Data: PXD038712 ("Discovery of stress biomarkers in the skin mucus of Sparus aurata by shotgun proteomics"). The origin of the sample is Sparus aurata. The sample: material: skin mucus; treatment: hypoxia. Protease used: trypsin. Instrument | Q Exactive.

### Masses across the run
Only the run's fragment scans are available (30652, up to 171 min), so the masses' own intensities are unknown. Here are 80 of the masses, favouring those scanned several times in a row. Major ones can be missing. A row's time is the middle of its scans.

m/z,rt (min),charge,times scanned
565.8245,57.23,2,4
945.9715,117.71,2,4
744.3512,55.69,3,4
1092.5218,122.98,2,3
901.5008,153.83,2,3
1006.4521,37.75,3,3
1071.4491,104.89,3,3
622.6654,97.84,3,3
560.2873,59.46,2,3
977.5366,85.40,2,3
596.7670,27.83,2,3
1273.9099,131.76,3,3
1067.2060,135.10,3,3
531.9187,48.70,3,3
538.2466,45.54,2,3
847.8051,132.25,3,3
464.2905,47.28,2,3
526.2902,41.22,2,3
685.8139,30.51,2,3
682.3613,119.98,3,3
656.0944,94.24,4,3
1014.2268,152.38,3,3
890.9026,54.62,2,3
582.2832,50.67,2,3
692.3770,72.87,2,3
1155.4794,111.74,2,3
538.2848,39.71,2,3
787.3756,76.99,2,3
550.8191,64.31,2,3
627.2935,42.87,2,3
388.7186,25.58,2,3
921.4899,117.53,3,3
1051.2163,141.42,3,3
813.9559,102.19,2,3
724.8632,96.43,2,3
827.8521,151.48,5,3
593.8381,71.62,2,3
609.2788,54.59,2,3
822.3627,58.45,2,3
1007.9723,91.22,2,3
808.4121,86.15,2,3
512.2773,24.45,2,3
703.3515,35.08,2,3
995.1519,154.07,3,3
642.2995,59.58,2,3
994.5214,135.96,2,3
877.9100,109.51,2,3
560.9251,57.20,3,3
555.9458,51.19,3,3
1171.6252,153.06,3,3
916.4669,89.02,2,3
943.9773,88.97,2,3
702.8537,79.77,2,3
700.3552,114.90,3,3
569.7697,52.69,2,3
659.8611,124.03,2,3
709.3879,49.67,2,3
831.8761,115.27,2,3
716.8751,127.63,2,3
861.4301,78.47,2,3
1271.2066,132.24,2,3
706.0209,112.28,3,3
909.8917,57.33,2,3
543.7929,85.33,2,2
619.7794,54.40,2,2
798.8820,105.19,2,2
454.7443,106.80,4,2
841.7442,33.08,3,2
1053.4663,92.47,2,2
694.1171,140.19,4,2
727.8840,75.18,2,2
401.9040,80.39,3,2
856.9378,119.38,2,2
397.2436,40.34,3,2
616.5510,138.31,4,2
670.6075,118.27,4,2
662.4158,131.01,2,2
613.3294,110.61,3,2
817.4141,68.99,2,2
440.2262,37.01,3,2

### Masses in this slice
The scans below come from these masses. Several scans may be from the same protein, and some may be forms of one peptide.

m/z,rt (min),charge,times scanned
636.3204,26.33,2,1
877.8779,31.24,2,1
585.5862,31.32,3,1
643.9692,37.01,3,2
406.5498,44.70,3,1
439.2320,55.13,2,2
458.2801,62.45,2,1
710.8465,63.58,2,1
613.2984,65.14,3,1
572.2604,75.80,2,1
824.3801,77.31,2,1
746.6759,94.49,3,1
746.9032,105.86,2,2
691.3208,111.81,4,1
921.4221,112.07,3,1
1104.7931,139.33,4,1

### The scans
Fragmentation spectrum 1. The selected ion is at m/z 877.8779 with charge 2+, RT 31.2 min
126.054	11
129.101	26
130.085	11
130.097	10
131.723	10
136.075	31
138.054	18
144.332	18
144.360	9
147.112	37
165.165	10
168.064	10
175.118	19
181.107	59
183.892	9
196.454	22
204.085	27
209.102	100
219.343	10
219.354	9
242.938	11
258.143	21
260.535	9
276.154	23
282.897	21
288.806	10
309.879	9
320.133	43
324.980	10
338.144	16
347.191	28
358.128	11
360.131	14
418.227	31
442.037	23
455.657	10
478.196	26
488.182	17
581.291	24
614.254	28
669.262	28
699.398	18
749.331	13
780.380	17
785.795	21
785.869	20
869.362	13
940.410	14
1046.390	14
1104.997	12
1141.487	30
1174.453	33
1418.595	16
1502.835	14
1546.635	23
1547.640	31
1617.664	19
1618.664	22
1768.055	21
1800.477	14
Annotated peaks:
ion	m/z
y1	147.112
y2	276.154
y3	347.191
y4	418.227
y5	581.291
y7	780.380
y8	940.410
y10	1141.487
y13	1546.635
y14	1617.664
b2	209.102
b3	338.144
b5	614.254
b8++	488.182
b9	1046.390
b10	1174.453
b11++	669.262
y1-H2O	129.101
y1-NH3	130.085
y2-H2O	258.143
b3-H2O	320.133
a2	181.107
precursor-NH3++	869.362
int C[+57.0215]AQ	360.131
imm(Y)	136.075
y13 iso1	1547.640
y14 iso1	1618.664
Peptide matches:
1. HAEFESNC[+57.0215]AQYAAEK | confident

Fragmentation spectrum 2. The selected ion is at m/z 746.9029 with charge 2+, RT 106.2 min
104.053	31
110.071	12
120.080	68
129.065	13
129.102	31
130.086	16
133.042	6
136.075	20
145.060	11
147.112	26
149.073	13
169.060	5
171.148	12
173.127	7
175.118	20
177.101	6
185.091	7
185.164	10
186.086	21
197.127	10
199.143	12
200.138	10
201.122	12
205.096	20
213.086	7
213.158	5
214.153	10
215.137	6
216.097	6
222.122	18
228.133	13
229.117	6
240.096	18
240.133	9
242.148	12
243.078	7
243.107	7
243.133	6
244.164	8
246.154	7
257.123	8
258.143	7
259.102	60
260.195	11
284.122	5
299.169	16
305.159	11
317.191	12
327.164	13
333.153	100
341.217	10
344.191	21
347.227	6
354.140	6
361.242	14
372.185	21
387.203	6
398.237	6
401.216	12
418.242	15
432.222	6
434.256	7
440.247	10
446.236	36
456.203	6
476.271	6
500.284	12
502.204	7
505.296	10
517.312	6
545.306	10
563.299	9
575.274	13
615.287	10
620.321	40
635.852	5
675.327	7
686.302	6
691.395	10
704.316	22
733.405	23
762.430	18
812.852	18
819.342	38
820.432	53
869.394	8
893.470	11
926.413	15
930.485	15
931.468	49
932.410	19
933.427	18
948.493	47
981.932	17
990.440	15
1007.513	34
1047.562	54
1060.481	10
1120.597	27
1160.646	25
Annotated peaks:
ion	m/z
y1	147.112
y2	260.195
y3	361.242
y4	476.271
y5	563.299
y6	620.321
y7	733.405
y8	820.432
y9	948.493
y10	1047.562
y11	1160.646
b2	205.096
b3	333.153
b4	446.236
b5	545.306
y1-H2O	129.102
y1-NH3	130.086
y9-H2O	930.485
y9-NH3	931.468
y12-H2O++	635.852
a2	177.101
a3	305.159
a4	418.242
a5	517.312
int SLG-H2O	240.133
int SLG	258.143
int GQL	299.169
int QLV	341.217
int GQLV	398.237
imm(F)	120.080
Peptide matches:
1. FGQLVQSLGSDTLK | confident

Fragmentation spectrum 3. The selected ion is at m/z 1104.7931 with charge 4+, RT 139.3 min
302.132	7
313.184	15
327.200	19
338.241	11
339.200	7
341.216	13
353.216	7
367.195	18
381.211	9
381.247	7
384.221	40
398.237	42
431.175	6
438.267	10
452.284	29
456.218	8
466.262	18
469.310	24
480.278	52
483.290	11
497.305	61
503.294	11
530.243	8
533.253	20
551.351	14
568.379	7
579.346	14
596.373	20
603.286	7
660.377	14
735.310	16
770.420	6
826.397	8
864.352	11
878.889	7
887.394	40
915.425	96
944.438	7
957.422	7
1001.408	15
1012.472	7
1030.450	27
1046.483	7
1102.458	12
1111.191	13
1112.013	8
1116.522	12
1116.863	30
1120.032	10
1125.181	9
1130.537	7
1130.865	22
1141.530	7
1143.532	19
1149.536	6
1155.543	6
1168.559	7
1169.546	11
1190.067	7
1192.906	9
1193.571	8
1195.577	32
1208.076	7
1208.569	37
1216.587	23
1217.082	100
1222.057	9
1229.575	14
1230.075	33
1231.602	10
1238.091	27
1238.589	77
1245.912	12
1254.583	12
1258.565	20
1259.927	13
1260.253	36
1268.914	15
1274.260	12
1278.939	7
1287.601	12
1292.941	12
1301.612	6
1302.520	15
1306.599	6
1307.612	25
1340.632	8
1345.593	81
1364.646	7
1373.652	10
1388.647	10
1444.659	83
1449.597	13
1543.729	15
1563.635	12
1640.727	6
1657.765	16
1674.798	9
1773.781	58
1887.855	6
Annotated peaks:
ion	m/z
y4	533.253
y6	735.310
y7	864.352
y8	1001.408
y9	1102.458
y12	1449.597
y21++	1238.091
y29+++	1130.537
b4	398.237
b5	497.305
b6	596.373
y16-NH3++	957.422
y21-NH3++	1229.575
b4-NH3	381.211
b5-NH3	480.278
b6-NH3	579.346
a5	469.310
a6	568.379
y29+++ iso1	1130.865
y21-NH3++ iso1	1230.075
y21++ iso1	1238.589
Peptide matches:
1. GLINVVSDIDPSQFRPSDPPPPRRPLN[+0.9840]FAETHESDEEQK isolated at M+1 | possible
2. GLINVVSDIDPSQFRPSDPPPPRRPLNFAETHESDEEQK isolated at M+2 | unlikely
3. GLINVVSDIDPSQ[+0.9840]FRPSDPPPPRRPLNFAETHESDEEQK isolated at M+1 | unlikely
The extra dalton could be deamidation or an isotope peak.

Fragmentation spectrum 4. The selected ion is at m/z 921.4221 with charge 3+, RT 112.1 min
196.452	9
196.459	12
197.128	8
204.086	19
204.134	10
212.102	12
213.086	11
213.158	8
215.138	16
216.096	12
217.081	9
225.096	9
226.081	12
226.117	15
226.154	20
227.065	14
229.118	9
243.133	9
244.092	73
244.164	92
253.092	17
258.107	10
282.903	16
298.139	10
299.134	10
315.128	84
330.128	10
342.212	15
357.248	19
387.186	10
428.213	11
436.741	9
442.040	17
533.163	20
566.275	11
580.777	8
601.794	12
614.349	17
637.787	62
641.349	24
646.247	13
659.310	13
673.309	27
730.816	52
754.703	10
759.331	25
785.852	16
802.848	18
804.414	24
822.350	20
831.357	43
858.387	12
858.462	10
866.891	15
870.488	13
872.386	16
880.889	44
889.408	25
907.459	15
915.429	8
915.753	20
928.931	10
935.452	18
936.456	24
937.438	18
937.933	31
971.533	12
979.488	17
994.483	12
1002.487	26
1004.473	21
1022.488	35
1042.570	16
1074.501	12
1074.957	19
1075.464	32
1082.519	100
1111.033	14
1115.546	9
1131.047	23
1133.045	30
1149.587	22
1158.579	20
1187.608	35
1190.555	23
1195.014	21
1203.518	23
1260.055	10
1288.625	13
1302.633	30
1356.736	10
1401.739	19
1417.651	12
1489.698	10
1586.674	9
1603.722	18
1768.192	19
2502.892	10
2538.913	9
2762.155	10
Annotated peaks:
ion	m/z
y2	244.164
y3	357.248
y5	614.349
y7	889.408
y8	1002.487
y10	1158.579
y12	1302.633
y13	1417.651
y15	1603.722
b5	641.349
b6	804.414
b7	935.452
b8	1022.488
b10++	637.787
b11++	673.309
b12++	730.816
b13++	759.331
b14++	802.848
b15++	831.357
b16++	880.889
b17++	937.438
b19++	1074.957
b21++	1203.518
b22++	1260.055
y2-H2O	226.154
y7-NH3	872.386
b8-H2O	1004.473
b14-H2O	1586.674
b15-H2O++	822.350
b17-NH3++	928.931
b21-NH3++	1195.014
a7	907.459
a8	994.483
precursor-H2O+++	915.429
precursor-NH3+++	915.753
int VI	213.158
int EL-CO	215.138
int DQ-CO	216.096
int SH	225.096
int EL	243.133
int DQ	244.092
int HD	253.092
int QE	258.107
int C[+57.0215]DQE	533.163
b17++ iso1	937.933
b19++ iso1	1075.464
Peptide matches:
1. RWQGIYMSHDADGSGVIC[+57.0215]DQELPK | probable

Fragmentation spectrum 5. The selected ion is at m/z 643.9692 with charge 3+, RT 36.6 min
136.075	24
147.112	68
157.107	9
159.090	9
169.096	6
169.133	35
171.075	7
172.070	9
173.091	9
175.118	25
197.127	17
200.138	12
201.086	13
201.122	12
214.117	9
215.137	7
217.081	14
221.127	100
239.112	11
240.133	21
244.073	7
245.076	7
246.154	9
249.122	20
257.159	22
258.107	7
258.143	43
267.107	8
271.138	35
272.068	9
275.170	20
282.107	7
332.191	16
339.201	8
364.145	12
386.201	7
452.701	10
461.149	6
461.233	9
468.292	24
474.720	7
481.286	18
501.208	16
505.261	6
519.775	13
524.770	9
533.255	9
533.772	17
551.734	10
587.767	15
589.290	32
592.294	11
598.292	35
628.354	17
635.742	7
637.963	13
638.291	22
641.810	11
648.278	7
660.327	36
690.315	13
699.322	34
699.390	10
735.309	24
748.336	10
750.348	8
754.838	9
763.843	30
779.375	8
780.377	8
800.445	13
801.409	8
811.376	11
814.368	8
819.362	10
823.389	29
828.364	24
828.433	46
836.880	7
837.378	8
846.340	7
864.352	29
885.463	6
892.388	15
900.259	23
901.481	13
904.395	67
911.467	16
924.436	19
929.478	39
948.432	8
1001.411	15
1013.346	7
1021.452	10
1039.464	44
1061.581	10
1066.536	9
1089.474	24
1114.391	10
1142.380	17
Annotated peaks:
ion	m/z
y1	147.112
y2	275.170
y4	533.255
y5	648.278
y6	735.309
y7	864.352
y8	1001.411
y8++	501.208
y9++	551.734
b4	481.286
b5	628.354
b6	699.390
b7	828.433
b8	929.478
b9	1066.536
b9++	533.772
b10++	598.292
b11++	641.810
b12++	699.322
b13++	763.843
b14++	828.364
b15++	892.388
y2-H2O	257.159
y2-NH3	258.143
y3-H2O	386.201
y7-H2O	846.340
b3-H2O++	175.118
b8-H2O	911.467
b9-H2O++	524.770
b10-H2O++	589.290
b12-H2O++	690.315
b13-H2O++	754.838
b14-H2O++	819.362
a8	901.481
precursor-H2O+++	637.963
precursor-NH3+++	638.291
int AE-CO	173.091
int AE	201.086
int ES	217.081
int TH	239.112
int DE	245.076
int EQ	258.107
int HE	267.107
int ESDE	461.149
Peptide matches:
1. RPLNFAETHESDEEQK | confident

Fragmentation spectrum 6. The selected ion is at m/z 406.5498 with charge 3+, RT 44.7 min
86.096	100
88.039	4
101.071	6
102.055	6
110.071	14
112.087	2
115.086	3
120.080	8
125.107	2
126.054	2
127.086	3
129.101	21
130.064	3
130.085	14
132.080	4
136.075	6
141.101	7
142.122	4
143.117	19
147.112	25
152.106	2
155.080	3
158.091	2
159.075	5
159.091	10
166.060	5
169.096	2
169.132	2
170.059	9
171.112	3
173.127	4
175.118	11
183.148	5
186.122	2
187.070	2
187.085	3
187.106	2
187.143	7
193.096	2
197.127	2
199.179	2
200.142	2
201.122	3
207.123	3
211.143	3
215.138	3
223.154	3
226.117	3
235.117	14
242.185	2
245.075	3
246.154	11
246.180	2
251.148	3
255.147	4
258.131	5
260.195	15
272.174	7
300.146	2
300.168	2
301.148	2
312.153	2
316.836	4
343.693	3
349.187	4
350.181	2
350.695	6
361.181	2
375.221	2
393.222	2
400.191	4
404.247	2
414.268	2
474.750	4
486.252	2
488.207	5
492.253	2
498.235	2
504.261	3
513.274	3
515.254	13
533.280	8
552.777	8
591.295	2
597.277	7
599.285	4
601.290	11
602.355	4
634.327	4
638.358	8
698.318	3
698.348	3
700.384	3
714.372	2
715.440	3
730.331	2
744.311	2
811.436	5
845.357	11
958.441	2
Annotated peaks:
ion	m/z
y1	147.112
y2	260.195
y3	375.221
y4	504.261
y9++	552.777
b2	215.138
b3++	186.122
b5	601.290
b5++	301.148
b6	714.372
b8	958.441
y1-H2O	129.101
y1-NH3	130.085
y2-H2O	242.185
y4-H2O	486.252
y5-H2O++	300.168
b2-H2O	197.127
a2	187.143
int TRDD	488.207
imm(L/I)	86.096
imm(D)	88.039
imm(E)	102.055
imm(R-NH3)	112.087
Peptide matches:
1. LTRDDIEDLK | confident
Looks chimeric with: GIPHLVTHDAR (3+), giving b2 171.112, y1 175.118, y2 246.154, y3 361.181, y4 498.235, y5 599.285, y6 698.348, y7 811.436

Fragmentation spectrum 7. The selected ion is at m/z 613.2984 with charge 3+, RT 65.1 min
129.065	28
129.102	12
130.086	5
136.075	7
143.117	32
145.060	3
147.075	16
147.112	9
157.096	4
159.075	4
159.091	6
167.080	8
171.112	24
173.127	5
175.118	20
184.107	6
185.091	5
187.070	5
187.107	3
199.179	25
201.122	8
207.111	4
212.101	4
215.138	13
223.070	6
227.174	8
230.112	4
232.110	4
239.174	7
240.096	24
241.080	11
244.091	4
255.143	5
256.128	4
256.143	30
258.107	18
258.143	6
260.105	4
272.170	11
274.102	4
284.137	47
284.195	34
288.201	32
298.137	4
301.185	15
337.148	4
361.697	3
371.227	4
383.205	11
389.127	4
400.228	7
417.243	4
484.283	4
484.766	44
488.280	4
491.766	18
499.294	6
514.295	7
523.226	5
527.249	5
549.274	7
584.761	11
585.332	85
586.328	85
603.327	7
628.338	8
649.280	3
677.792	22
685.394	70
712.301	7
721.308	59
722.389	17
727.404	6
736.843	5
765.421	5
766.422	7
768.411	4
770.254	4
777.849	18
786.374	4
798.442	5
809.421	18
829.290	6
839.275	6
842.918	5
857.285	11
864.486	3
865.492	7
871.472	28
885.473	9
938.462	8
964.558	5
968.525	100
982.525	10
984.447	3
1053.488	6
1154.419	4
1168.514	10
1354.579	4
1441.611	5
Annotated peaks:
ion	m/z
y1	175.118
y2	288.201
y3	417.243
y4	488.280
y5	585.332
y6	722.389
y6++	361.697
y7	809.421
y8	938.462
y9	1053.488
y9++	527.249
y10	1168.514
y10++	584.761
y11++	649.280
y12	1354.579
y12++	677.792
y13	1441.611
y13++	721.308
y14++	777.849
b2	171.112
b3	284.195
y13-H2O++	712.301
a2	143.117
int ISG	258.143
int SGE	274.102
int PAE	298.137
int IISG	371.227
int SGED	389.127
Peptide matches:
1. GIIISGEDDESHPAEIR | probable

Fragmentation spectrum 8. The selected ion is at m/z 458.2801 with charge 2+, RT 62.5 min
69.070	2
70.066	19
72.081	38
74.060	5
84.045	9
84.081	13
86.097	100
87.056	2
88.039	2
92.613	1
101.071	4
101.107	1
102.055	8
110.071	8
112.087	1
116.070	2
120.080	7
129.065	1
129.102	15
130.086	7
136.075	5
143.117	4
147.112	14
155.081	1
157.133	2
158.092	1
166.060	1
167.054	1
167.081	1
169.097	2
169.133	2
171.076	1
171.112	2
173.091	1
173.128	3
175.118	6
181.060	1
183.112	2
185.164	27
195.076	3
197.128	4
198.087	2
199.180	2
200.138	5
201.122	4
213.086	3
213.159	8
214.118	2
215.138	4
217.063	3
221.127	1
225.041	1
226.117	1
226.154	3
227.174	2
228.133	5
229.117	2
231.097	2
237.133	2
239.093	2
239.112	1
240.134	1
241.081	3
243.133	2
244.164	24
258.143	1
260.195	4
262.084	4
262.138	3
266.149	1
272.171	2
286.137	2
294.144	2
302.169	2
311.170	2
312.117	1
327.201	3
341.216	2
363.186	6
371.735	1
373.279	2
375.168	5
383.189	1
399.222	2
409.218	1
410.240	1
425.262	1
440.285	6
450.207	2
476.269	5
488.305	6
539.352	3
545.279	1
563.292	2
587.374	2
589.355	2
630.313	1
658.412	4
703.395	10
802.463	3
Annotated peaks:
ion	m/z
y1	147.112
y2	262.138
y3	363.186
y4	476.269
y5	589.355
y6	703.395
y7	802.463
b2	213.159
b3	327.201
b4	440.285
y1-H2O	129.102
y1-NH3	130.086
a2	185.164
int LT-H2O	197.128
int IL-CO	199.180
int NI-CO	200.138
int VN	214.118
int LT	215.138
int IL	227.174
int NI	228.133
int NIL	341.216
imm(V)	72.081
imm(T)	74.060
imm(K-NH3)	84.081
imm(L/I)	86.097
imm(N)	87.056
imm(D)	88.039
imm(K)	101.107
Peptide matches:
1. IVNILTDK | confident

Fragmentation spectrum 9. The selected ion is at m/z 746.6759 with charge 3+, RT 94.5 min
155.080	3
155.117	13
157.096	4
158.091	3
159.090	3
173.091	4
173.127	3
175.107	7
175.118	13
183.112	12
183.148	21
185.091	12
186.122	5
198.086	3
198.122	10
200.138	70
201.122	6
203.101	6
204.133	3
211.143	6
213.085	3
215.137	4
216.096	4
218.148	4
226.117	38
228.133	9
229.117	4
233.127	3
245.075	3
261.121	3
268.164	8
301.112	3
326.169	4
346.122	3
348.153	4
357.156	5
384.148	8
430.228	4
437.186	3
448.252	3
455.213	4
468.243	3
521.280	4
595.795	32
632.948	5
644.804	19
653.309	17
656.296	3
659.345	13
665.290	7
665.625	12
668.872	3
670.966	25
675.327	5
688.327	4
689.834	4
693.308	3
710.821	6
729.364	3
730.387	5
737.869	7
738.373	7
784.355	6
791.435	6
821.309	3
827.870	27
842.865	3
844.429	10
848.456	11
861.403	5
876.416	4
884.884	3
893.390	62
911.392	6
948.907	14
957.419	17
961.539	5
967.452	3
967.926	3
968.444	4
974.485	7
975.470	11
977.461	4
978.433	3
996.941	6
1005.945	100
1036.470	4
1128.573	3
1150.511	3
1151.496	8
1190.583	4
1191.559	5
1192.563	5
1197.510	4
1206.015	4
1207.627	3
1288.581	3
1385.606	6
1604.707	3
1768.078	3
Annotated peaks:
ion	m/z
y1	175.118
y4	521.280
y7	876.416
y10	1190.583
y10++	595.795
y11++	653.309
y12++	710.821
y13++	784.355
y14++	827.870
y15++	893.390
y16++	957.419
y17++	1005.945
y17+++	670.966
b2	228.133
y1-NH3	158.091
y6-H2O	729.364
y11-NH3	1288.581
y15-NH3++	884.884
y16-NH3++	948.907
y17-H2O++	996.941
a2	200.138
int IP-CO	183.148
int PQ-CO	198.122
int IP	211.143
int PQ	226.117
int PQM	357.156
Peptide matches:
1. NIPQMSFDDTGREPEQAFR | probable

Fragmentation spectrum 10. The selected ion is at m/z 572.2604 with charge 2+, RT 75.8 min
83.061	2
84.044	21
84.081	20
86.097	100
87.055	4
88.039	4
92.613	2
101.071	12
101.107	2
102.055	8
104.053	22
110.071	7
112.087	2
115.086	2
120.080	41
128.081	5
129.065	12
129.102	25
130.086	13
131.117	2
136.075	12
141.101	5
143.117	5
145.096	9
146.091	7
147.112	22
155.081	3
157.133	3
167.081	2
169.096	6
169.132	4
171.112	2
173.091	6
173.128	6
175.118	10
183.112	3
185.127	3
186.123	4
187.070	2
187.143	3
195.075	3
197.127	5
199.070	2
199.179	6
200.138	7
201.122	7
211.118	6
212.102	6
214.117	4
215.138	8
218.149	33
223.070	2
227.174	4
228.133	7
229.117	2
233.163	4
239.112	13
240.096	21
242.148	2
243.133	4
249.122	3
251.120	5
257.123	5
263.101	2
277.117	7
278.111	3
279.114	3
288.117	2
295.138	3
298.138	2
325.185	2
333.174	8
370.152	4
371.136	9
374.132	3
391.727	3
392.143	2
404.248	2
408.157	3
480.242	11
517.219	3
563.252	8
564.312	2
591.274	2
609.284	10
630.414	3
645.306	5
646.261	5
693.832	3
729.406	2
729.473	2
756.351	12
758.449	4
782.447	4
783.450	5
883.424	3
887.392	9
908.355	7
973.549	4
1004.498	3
Annotated peaks:
ion	m/z
y1	147.112
y2	218.149
y3	333.174
y4	480.242
y5	609.284
y6	756.351
y7	887.392
b2	257.123
y1-H2O	129.102
y1-NH3	130.086
y2-H2O	200.138
y2-NH3	201.122
y5-H2O	591.274
b2-H2O	239.112
b2-NH3	240.096
b3-H2O	370.152
b3-NH3	371.136
b4-H2O	517.219
b5-H2O	646.261
b7-H2O	908.355
a1	101.071
precursor-H2O++	563.252
int EFD-H2O	374.132
int EFD	392.143
int MFE	408.157
imm(E-H2O)	84.044
imm(K-NH3)	84.081
imm(D)	88.039
imm(K)	101.107
imm(E)	102.055
imm(M)	104.053
imm(F)	120.080
Peptide matches:
1. QQMFEFDAK | confident

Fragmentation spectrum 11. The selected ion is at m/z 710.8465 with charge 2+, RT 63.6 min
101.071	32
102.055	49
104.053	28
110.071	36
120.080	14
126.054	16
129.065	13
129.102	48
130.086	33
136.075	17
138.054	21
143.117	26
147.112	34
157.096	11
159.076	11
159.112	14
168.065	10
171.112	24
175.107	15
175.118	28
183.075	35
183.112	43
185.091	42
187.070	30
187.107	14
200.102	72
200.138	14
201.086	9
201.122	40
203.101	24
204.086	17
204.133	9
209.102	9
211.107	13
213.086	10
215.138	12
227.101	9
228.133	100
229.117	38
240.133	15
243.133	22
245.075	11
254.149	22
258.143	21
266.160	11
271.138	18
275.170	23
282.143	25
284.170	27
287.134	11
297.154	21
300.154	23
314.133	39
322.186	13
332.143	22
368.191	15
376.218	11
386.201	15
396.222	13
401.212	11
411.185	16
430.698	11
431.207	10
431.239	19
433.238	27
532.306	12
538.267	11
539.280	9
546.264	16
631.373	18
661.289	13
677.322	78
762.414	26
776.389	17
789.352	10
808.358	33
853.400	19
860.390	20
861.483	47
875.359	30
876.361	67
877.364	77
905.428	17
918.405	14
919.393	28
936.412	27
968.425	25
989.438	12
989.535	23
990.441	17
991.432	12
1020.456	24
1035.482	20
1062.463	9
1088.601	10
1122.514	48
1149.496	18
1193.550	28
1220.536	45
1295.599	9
Annotated peaks:
ion	m/z
y1	147.112
y2	284.170
y3	431.239
y4	546.264
y5	661.289
y6	808.358
y7	936.412
y8	1035.482
y9	1122.514
y10	1193.550
b2	129.065
b3	228.133
b5	386.201
b10	990.441
y1-H2O	129.102
y1-NH3	130.086
y2-H2O	266.160
y7-H2O	918.405
y7-NH3	919.393
b5-H2O	368.191
a2	101.071
a3	200.138
int VAS-H2O	240.133
int VAS	258.143
imm(H)	110.071
imm(F)	120.080
Peptide matches:
1. GAVASVQFDDFHK | confident

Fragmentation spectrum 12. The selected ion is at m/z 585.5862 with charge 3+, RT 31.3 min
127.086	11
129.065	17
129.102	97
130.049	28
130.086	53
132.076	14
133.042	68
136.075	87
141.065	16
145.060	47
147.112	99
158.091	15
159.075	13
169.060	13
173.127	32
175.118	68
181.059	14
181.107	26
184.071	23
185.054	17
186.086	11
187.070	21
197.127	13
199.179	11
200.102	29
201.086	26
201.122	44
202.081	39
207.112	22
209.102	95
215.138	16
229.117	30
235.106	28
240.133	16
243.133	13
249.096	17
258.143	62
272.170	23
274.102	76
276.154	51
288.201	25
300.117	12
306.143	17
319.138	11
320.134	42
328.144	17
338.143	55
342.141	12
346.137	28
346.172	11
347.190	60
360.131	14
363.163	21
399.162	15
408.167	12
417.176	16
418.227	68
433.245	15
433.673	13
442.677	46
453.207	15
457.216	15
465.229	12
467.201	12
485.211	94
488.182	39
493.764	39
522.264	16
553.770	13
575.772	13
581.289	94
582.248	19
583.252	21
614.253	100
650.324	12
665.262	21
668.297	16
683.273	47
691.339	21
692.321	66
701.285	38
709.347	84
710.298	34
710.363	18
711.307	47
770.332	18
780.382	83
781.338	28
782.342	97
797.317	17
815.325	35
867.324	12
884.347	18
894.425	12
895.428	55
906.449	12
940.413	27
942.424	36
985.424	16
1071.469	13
The same neutral mass as scan 1, in a different charge state and at about the same time. The peaks in common include that scan's b8++, y1, y2, y3, y4, y5, y7 and y8.
Annotated peaks:
ion	m/z
y1	147.112
y2	276.154
y3	347.190
y4	418.227
y5	581.289
y6	709.347
y7	780.382
y8	940.413
b2	209.102
b3	338.143
b4	485.211
b5	614.253
b6	701.285
b7	815.325
b7++	408.167
b8++	488.182
y1-H2O	129.102
y1-NH3	130.086
y2-H2O	258.143
y6-H2O	691.339
y6-NH3	692.321
y6-H2O++	346.172
b3-H2O	320.134
b4-H2O	467.201
b6-H2O	683.273
b6-H2O++	342.141
b7-H2O	797.317
b7-H2O++	399.162
a2	181.107
a4	457.216
int SN-H2O	184.071
int AQ	200.102
int AE	201.086
int SN	202.081
int YA-CO	207.112
int YA	235.106
int YAA	306.143
int C[+57.0215]AQ	360.131
int AQY	363.163
imm(C(cam))	133.042
imm(Y)	136.075
Peptide matches:
1. HAEFESNC[+57.0215]AQYAAEK | confident
Looks chimeric with: SGELAQEYDR (2+), giving b2 145.060, y1 175.118, b3 274.102, y3 453.207, y4 582.248, y6 781.338, y7 894.425

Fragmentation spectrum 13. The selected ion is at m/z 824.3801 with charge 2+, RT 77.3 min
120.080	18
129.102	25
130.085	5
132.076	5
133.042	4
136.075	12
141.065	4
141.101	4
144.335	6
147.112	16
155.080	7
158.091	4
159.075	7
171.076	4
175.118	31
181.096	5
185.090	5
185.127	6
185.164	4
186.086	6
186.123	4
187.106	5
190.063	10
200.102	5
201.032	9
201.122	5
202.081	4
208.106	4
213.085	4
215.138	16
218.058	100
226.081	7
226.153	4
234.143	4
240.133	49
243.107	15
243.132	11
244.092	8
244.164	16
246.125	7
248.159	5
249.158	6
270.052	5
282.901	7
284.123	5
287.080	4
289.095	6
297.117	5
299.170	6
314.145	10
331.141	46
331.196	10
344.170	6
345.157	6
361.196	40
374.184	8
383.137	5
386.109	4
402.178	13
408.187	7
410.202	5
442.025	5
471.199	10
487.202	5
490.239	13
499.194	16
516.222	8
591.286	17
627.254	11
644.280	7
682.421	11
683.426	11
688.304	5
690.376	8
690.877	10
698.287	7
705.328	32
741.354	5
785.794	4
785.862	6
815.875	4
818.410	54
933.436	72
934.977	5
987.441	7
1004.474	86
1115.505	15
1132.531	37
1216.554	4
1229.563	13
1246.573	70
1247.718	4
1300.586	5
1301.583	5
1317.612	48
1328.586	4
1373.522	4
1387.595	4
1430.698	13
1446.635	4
Annotated peaks:
ion	m/z
y1	175.118
y2	361.196
y3	490.239
y4	591.286
y5	705.328
y6	818.410
y7	933.436
y8	1004.474
y9	1132.531
y10	1246.573
y11	1317.612
y12	1430.698
b2	218.058
b3	331.141
b4	402.178
b5	516.222
b6	644.280
y1-NH3	158.091
y2-NH3	344.170
y5-NH3	688.304
y8-NH3	987.441
y9-NH3	1115.505
y11-NH3	1300.586
b5-NH3	499.194
b6-NH3	627.254
b7-NH3	698.287
a2	190.063
a4	374.184
int LA	185.127
int AN	186.086
int QA	200.102
int NQ	243.107
int LAN	299.170
int ANQ	314.145
int C[+57.0215]LA	345.157
imm(C(cam))	133.042
y11-NH3 iso1	1301.583
Peptide matches:
1. GC[+57.0215]LANQADLNTEWR | confident

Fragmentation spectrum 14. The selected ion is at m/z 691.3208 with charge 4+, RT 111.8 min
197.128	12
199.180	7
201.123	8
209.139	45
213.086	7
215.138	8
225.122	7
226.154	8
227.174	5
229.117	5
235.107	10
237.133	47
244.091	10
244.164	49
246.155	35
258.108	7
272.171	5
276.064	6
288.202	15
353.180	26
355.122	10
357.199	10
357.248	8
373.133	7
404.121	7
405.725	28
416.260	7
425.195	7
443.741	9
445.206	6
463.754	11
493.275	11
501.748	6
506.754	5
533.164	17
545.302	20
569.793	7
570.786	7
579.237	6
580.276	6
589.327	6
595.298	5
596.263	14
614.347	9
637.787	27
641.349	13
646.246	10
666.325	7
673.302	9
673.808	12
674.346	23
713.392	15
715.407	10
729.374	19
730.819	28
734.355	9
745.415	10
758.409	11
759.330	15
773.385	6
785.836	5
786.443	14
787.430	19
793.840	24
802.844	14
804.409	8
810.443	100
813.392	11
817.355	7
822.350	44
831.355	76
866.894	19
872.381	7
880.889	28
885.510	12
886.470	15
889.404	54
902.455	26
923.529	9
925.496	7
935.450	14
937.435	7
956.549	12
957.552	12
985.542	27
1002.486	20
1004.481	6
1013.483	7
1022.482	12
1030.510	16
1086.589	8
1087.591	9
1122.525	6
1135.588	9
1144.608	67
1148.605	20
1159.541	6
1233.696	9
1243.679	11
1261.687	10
Same neutral mass as scan 4, in a different charge state and at about the same time. The peaks in common include that scan's b15++, b16++, b17++, y2, y3, y5, y7 and y8.
Annotated peaks:
ion	m/z
y2	244.164
y3	357.248
y5	614.347
y6	729.374
y7	889.404
y7++	445.206
y8	1002.486
y8++	501.748
b5	641.349
b6	804.409
b7	935.450
b8	1022.482
b9	1159.541
b9++	580.276
b10++	637.787
b11++	673.302
b12++	730.819
b13++	759.330
b14++	802.844
b15++	831.355
b16++	880.889
b17++	937.435
y2-H2O	226.154
y7-NH3	872.381
y10-H2O++	570.786
b8-H2O	1004.481
b14-H2O++	793.840
b15-H2O++	822.350
int ADG	244.091
int DQE-H2O	355.122
int DQE	373.133
int C[+57.0215]DQ	404.121
int C[+57.0215]DQE	533.164
b11++ iso1	673.808
Peptide matches:
1. RWQGIYMSHDADGSGVIC[+57.0215]DQELPK | confident
Looks chimeric with: HVGMAVAGLLADAR (2+), giving b2 237.133, y2 246.155, b4 425.195, y5 545.302, b6 595.298, y7 715.407, y8 786.443, y9 885.510, y10 956.549, y11 1087.591, b12 1135.588, y12 1144.608, y13 1243.679

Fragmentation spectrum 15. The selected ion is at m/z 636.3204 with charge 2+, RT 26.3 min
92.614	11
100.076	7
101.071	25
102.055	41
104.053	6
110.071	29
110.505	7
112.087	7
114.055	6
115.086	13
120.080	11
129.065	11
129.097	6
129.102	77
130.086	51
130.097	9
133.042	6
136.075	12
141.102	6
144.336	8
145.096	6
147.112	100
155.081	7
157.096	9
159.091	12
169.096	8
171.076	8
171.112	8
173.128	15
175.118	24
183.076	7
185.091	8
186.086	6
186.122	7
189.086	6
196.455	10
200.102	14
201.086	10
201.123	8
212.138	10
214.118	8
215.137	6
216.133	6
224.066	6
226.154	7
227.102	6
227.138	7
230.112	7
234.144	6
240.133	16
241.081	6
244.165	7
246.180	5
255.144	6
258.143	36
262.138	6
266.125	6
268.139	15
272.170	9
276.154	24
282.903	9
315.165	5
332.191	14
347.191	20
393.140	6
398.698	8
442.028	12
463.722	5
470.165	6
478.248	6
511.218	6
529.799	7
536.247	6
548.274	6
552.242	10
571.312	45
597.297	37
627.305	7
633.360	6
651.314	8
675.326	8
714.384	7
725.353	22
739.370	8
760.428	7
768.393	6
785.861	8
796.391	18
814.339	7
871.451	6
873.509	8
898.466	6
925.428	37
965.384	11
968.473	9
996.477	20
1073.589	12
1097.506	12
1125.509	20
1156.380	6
Annotated peaks:
ion	m/z
y1	147.112
y2	276.154
y3	347.191
y6	675.326
b2	268.139
b5	597.297
b6	725.353
b7	796.391
b7++	398.698
b8	925.428
b9	996.477
b10	1125.509
y1-H2O	129.102
y1-NH3	130.086
y2-H2O	258.143
a7	768.393
a9	968.473
precursor-H2O++	627.305
imm(Q)	101.071
imm(E)	102.055
imm(R-NH3)	112.087
Peptide matches:
1. [-17.0265]-QRITDQAEAEK | probable

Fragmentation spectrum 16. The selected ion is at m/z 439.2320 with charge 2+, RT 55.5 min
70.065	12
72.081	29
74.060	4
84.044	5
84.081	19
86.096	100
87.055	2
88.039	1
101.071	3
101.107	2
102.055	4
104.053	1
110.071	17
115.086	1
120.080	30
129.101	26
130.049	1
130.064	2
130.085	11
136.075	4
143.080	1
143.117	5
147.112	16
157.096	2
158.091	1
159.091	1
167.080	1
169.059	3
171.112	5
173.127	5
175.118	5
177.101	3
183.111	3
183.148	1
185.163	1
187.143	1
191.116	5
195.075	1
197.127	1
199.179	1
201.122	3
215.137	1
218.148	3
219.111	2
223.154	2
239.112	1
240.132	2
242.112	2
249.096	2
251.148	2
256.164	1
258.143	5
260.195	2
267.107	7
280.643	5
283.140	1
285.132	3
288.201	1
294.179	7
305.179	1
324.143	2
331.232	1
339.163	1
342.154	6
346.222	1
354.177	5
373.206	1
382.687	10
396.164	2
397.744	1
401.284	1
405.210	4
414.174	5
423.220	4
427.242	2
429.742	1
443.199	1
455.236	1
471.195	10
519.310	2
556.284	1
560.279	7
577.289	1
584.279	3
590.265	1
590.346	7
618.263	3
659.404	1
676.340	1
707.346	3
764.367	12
Annotated peaks:
ion	m/z
y1	147.112
y2	294.179
y3	423.220
y4	560.279
y4++	280.643
y5	707.346
y5++	354.177
y6	764.367
y6++	382.687
b2	171.112
b4	455.236
b5	584.279
y1-H2O	129.101
y1-NH3	130.085
y3-H2O	405.210
a2	143.117
a4	427.242
a5	556.284
int HE-CO	239.112
int HE-H2O	249.096
int HE	267.107
int FH	285.132
int GFH	342.154
int FHE-H2O	396.164
int FHE	414.174
int GFHE	471.195
imm(E-H2O)	84.044
imm(K-NH3)	84.081
imm(L/I)	86.096
imm(K)	101.107
imm(E)	102.055
imm(H)	110.071
imm(F)	120.080
Peptide matches:
1. LGFHEFK | confident

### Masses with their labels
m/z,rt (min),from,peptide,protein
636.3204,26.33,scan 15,[-17.0265]-QRITDQAEAEK,MVP
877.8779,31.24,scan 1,HAEFESNC[+57.0215]AQYAAEK,LRBA
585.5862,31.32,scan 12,HAEFESNC[+57.0215]AQYAAEK,LRBA
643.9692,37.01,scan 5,RPLNFAETHESDEEQK,Calpain small subunit 1-like (A0A671TVS1)
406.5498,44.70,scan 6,LTRDDIEDLK,TRMT6
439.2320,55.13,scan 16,LGFHEFK,Calpain small subunit 1-like (A0A671TVS1)
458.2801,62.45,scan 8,IVNILTDK,LRBA
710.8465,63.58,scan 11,GAVASVQFDDFHK,MVP
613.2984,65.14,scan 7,GIIISGEDDESHPAEIR,PITHD1
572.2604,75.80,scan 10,QQMFEFDAK,UCHL5
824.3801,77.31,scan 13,GC[+57.0215]LANQADLNTEWR,GPC1
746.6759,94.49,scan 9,NIPQMSFDDTGREPEQAFR,PITHD1
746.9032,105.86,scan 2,FGQLVQSLGSDTLK,MVP
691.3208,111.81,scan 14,RWQGIYMSHDADGSGVIC[+57.0215]DQELPK,Calpain small subunit 1-like (A0A671TVS1)
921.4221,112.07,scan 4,RWQGIYMSHDADGSGVIC[+57.0215]DQELPK,Calpain small subunit 1-like (A0A671TVS1)
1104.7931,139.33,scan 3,GLINVVSDIDPSQFRPSDPPPPRRPLN[+0.9840]FAETHESDEEQK isolated at M+1 (uncertain),Calpain small subunit 1-like (A0A671TVS1)

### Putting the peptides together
- Scans 1, 8 and 12: 2 peptides of Neurobeachin (LRBA, A0A671U652). These scans cover residues 1920-1934 and 1963-1970 of its 2863 residues.
- Scans 2, 11 and 15: 3 peptides of Major vault protein (MVP, A0A671WGR6). These scans cover residues 612-624, 712-722 and 816-829 of its 882 residues.
- Scans 3, 4, 5, 14 and 16: 4 peptides of Calpain small subunit 1-like (LOC115569860, A0A671TVS1). These scans cover residues 214-252, 311-317 and 325-348 of its 420 residues.
- Scans 7 and 9: 2 peptides of PITH domain-containing protein 1 (PITHD1, A0A671YVR8). These scans cover residues 90-106 and 110-128 of its 211 residues.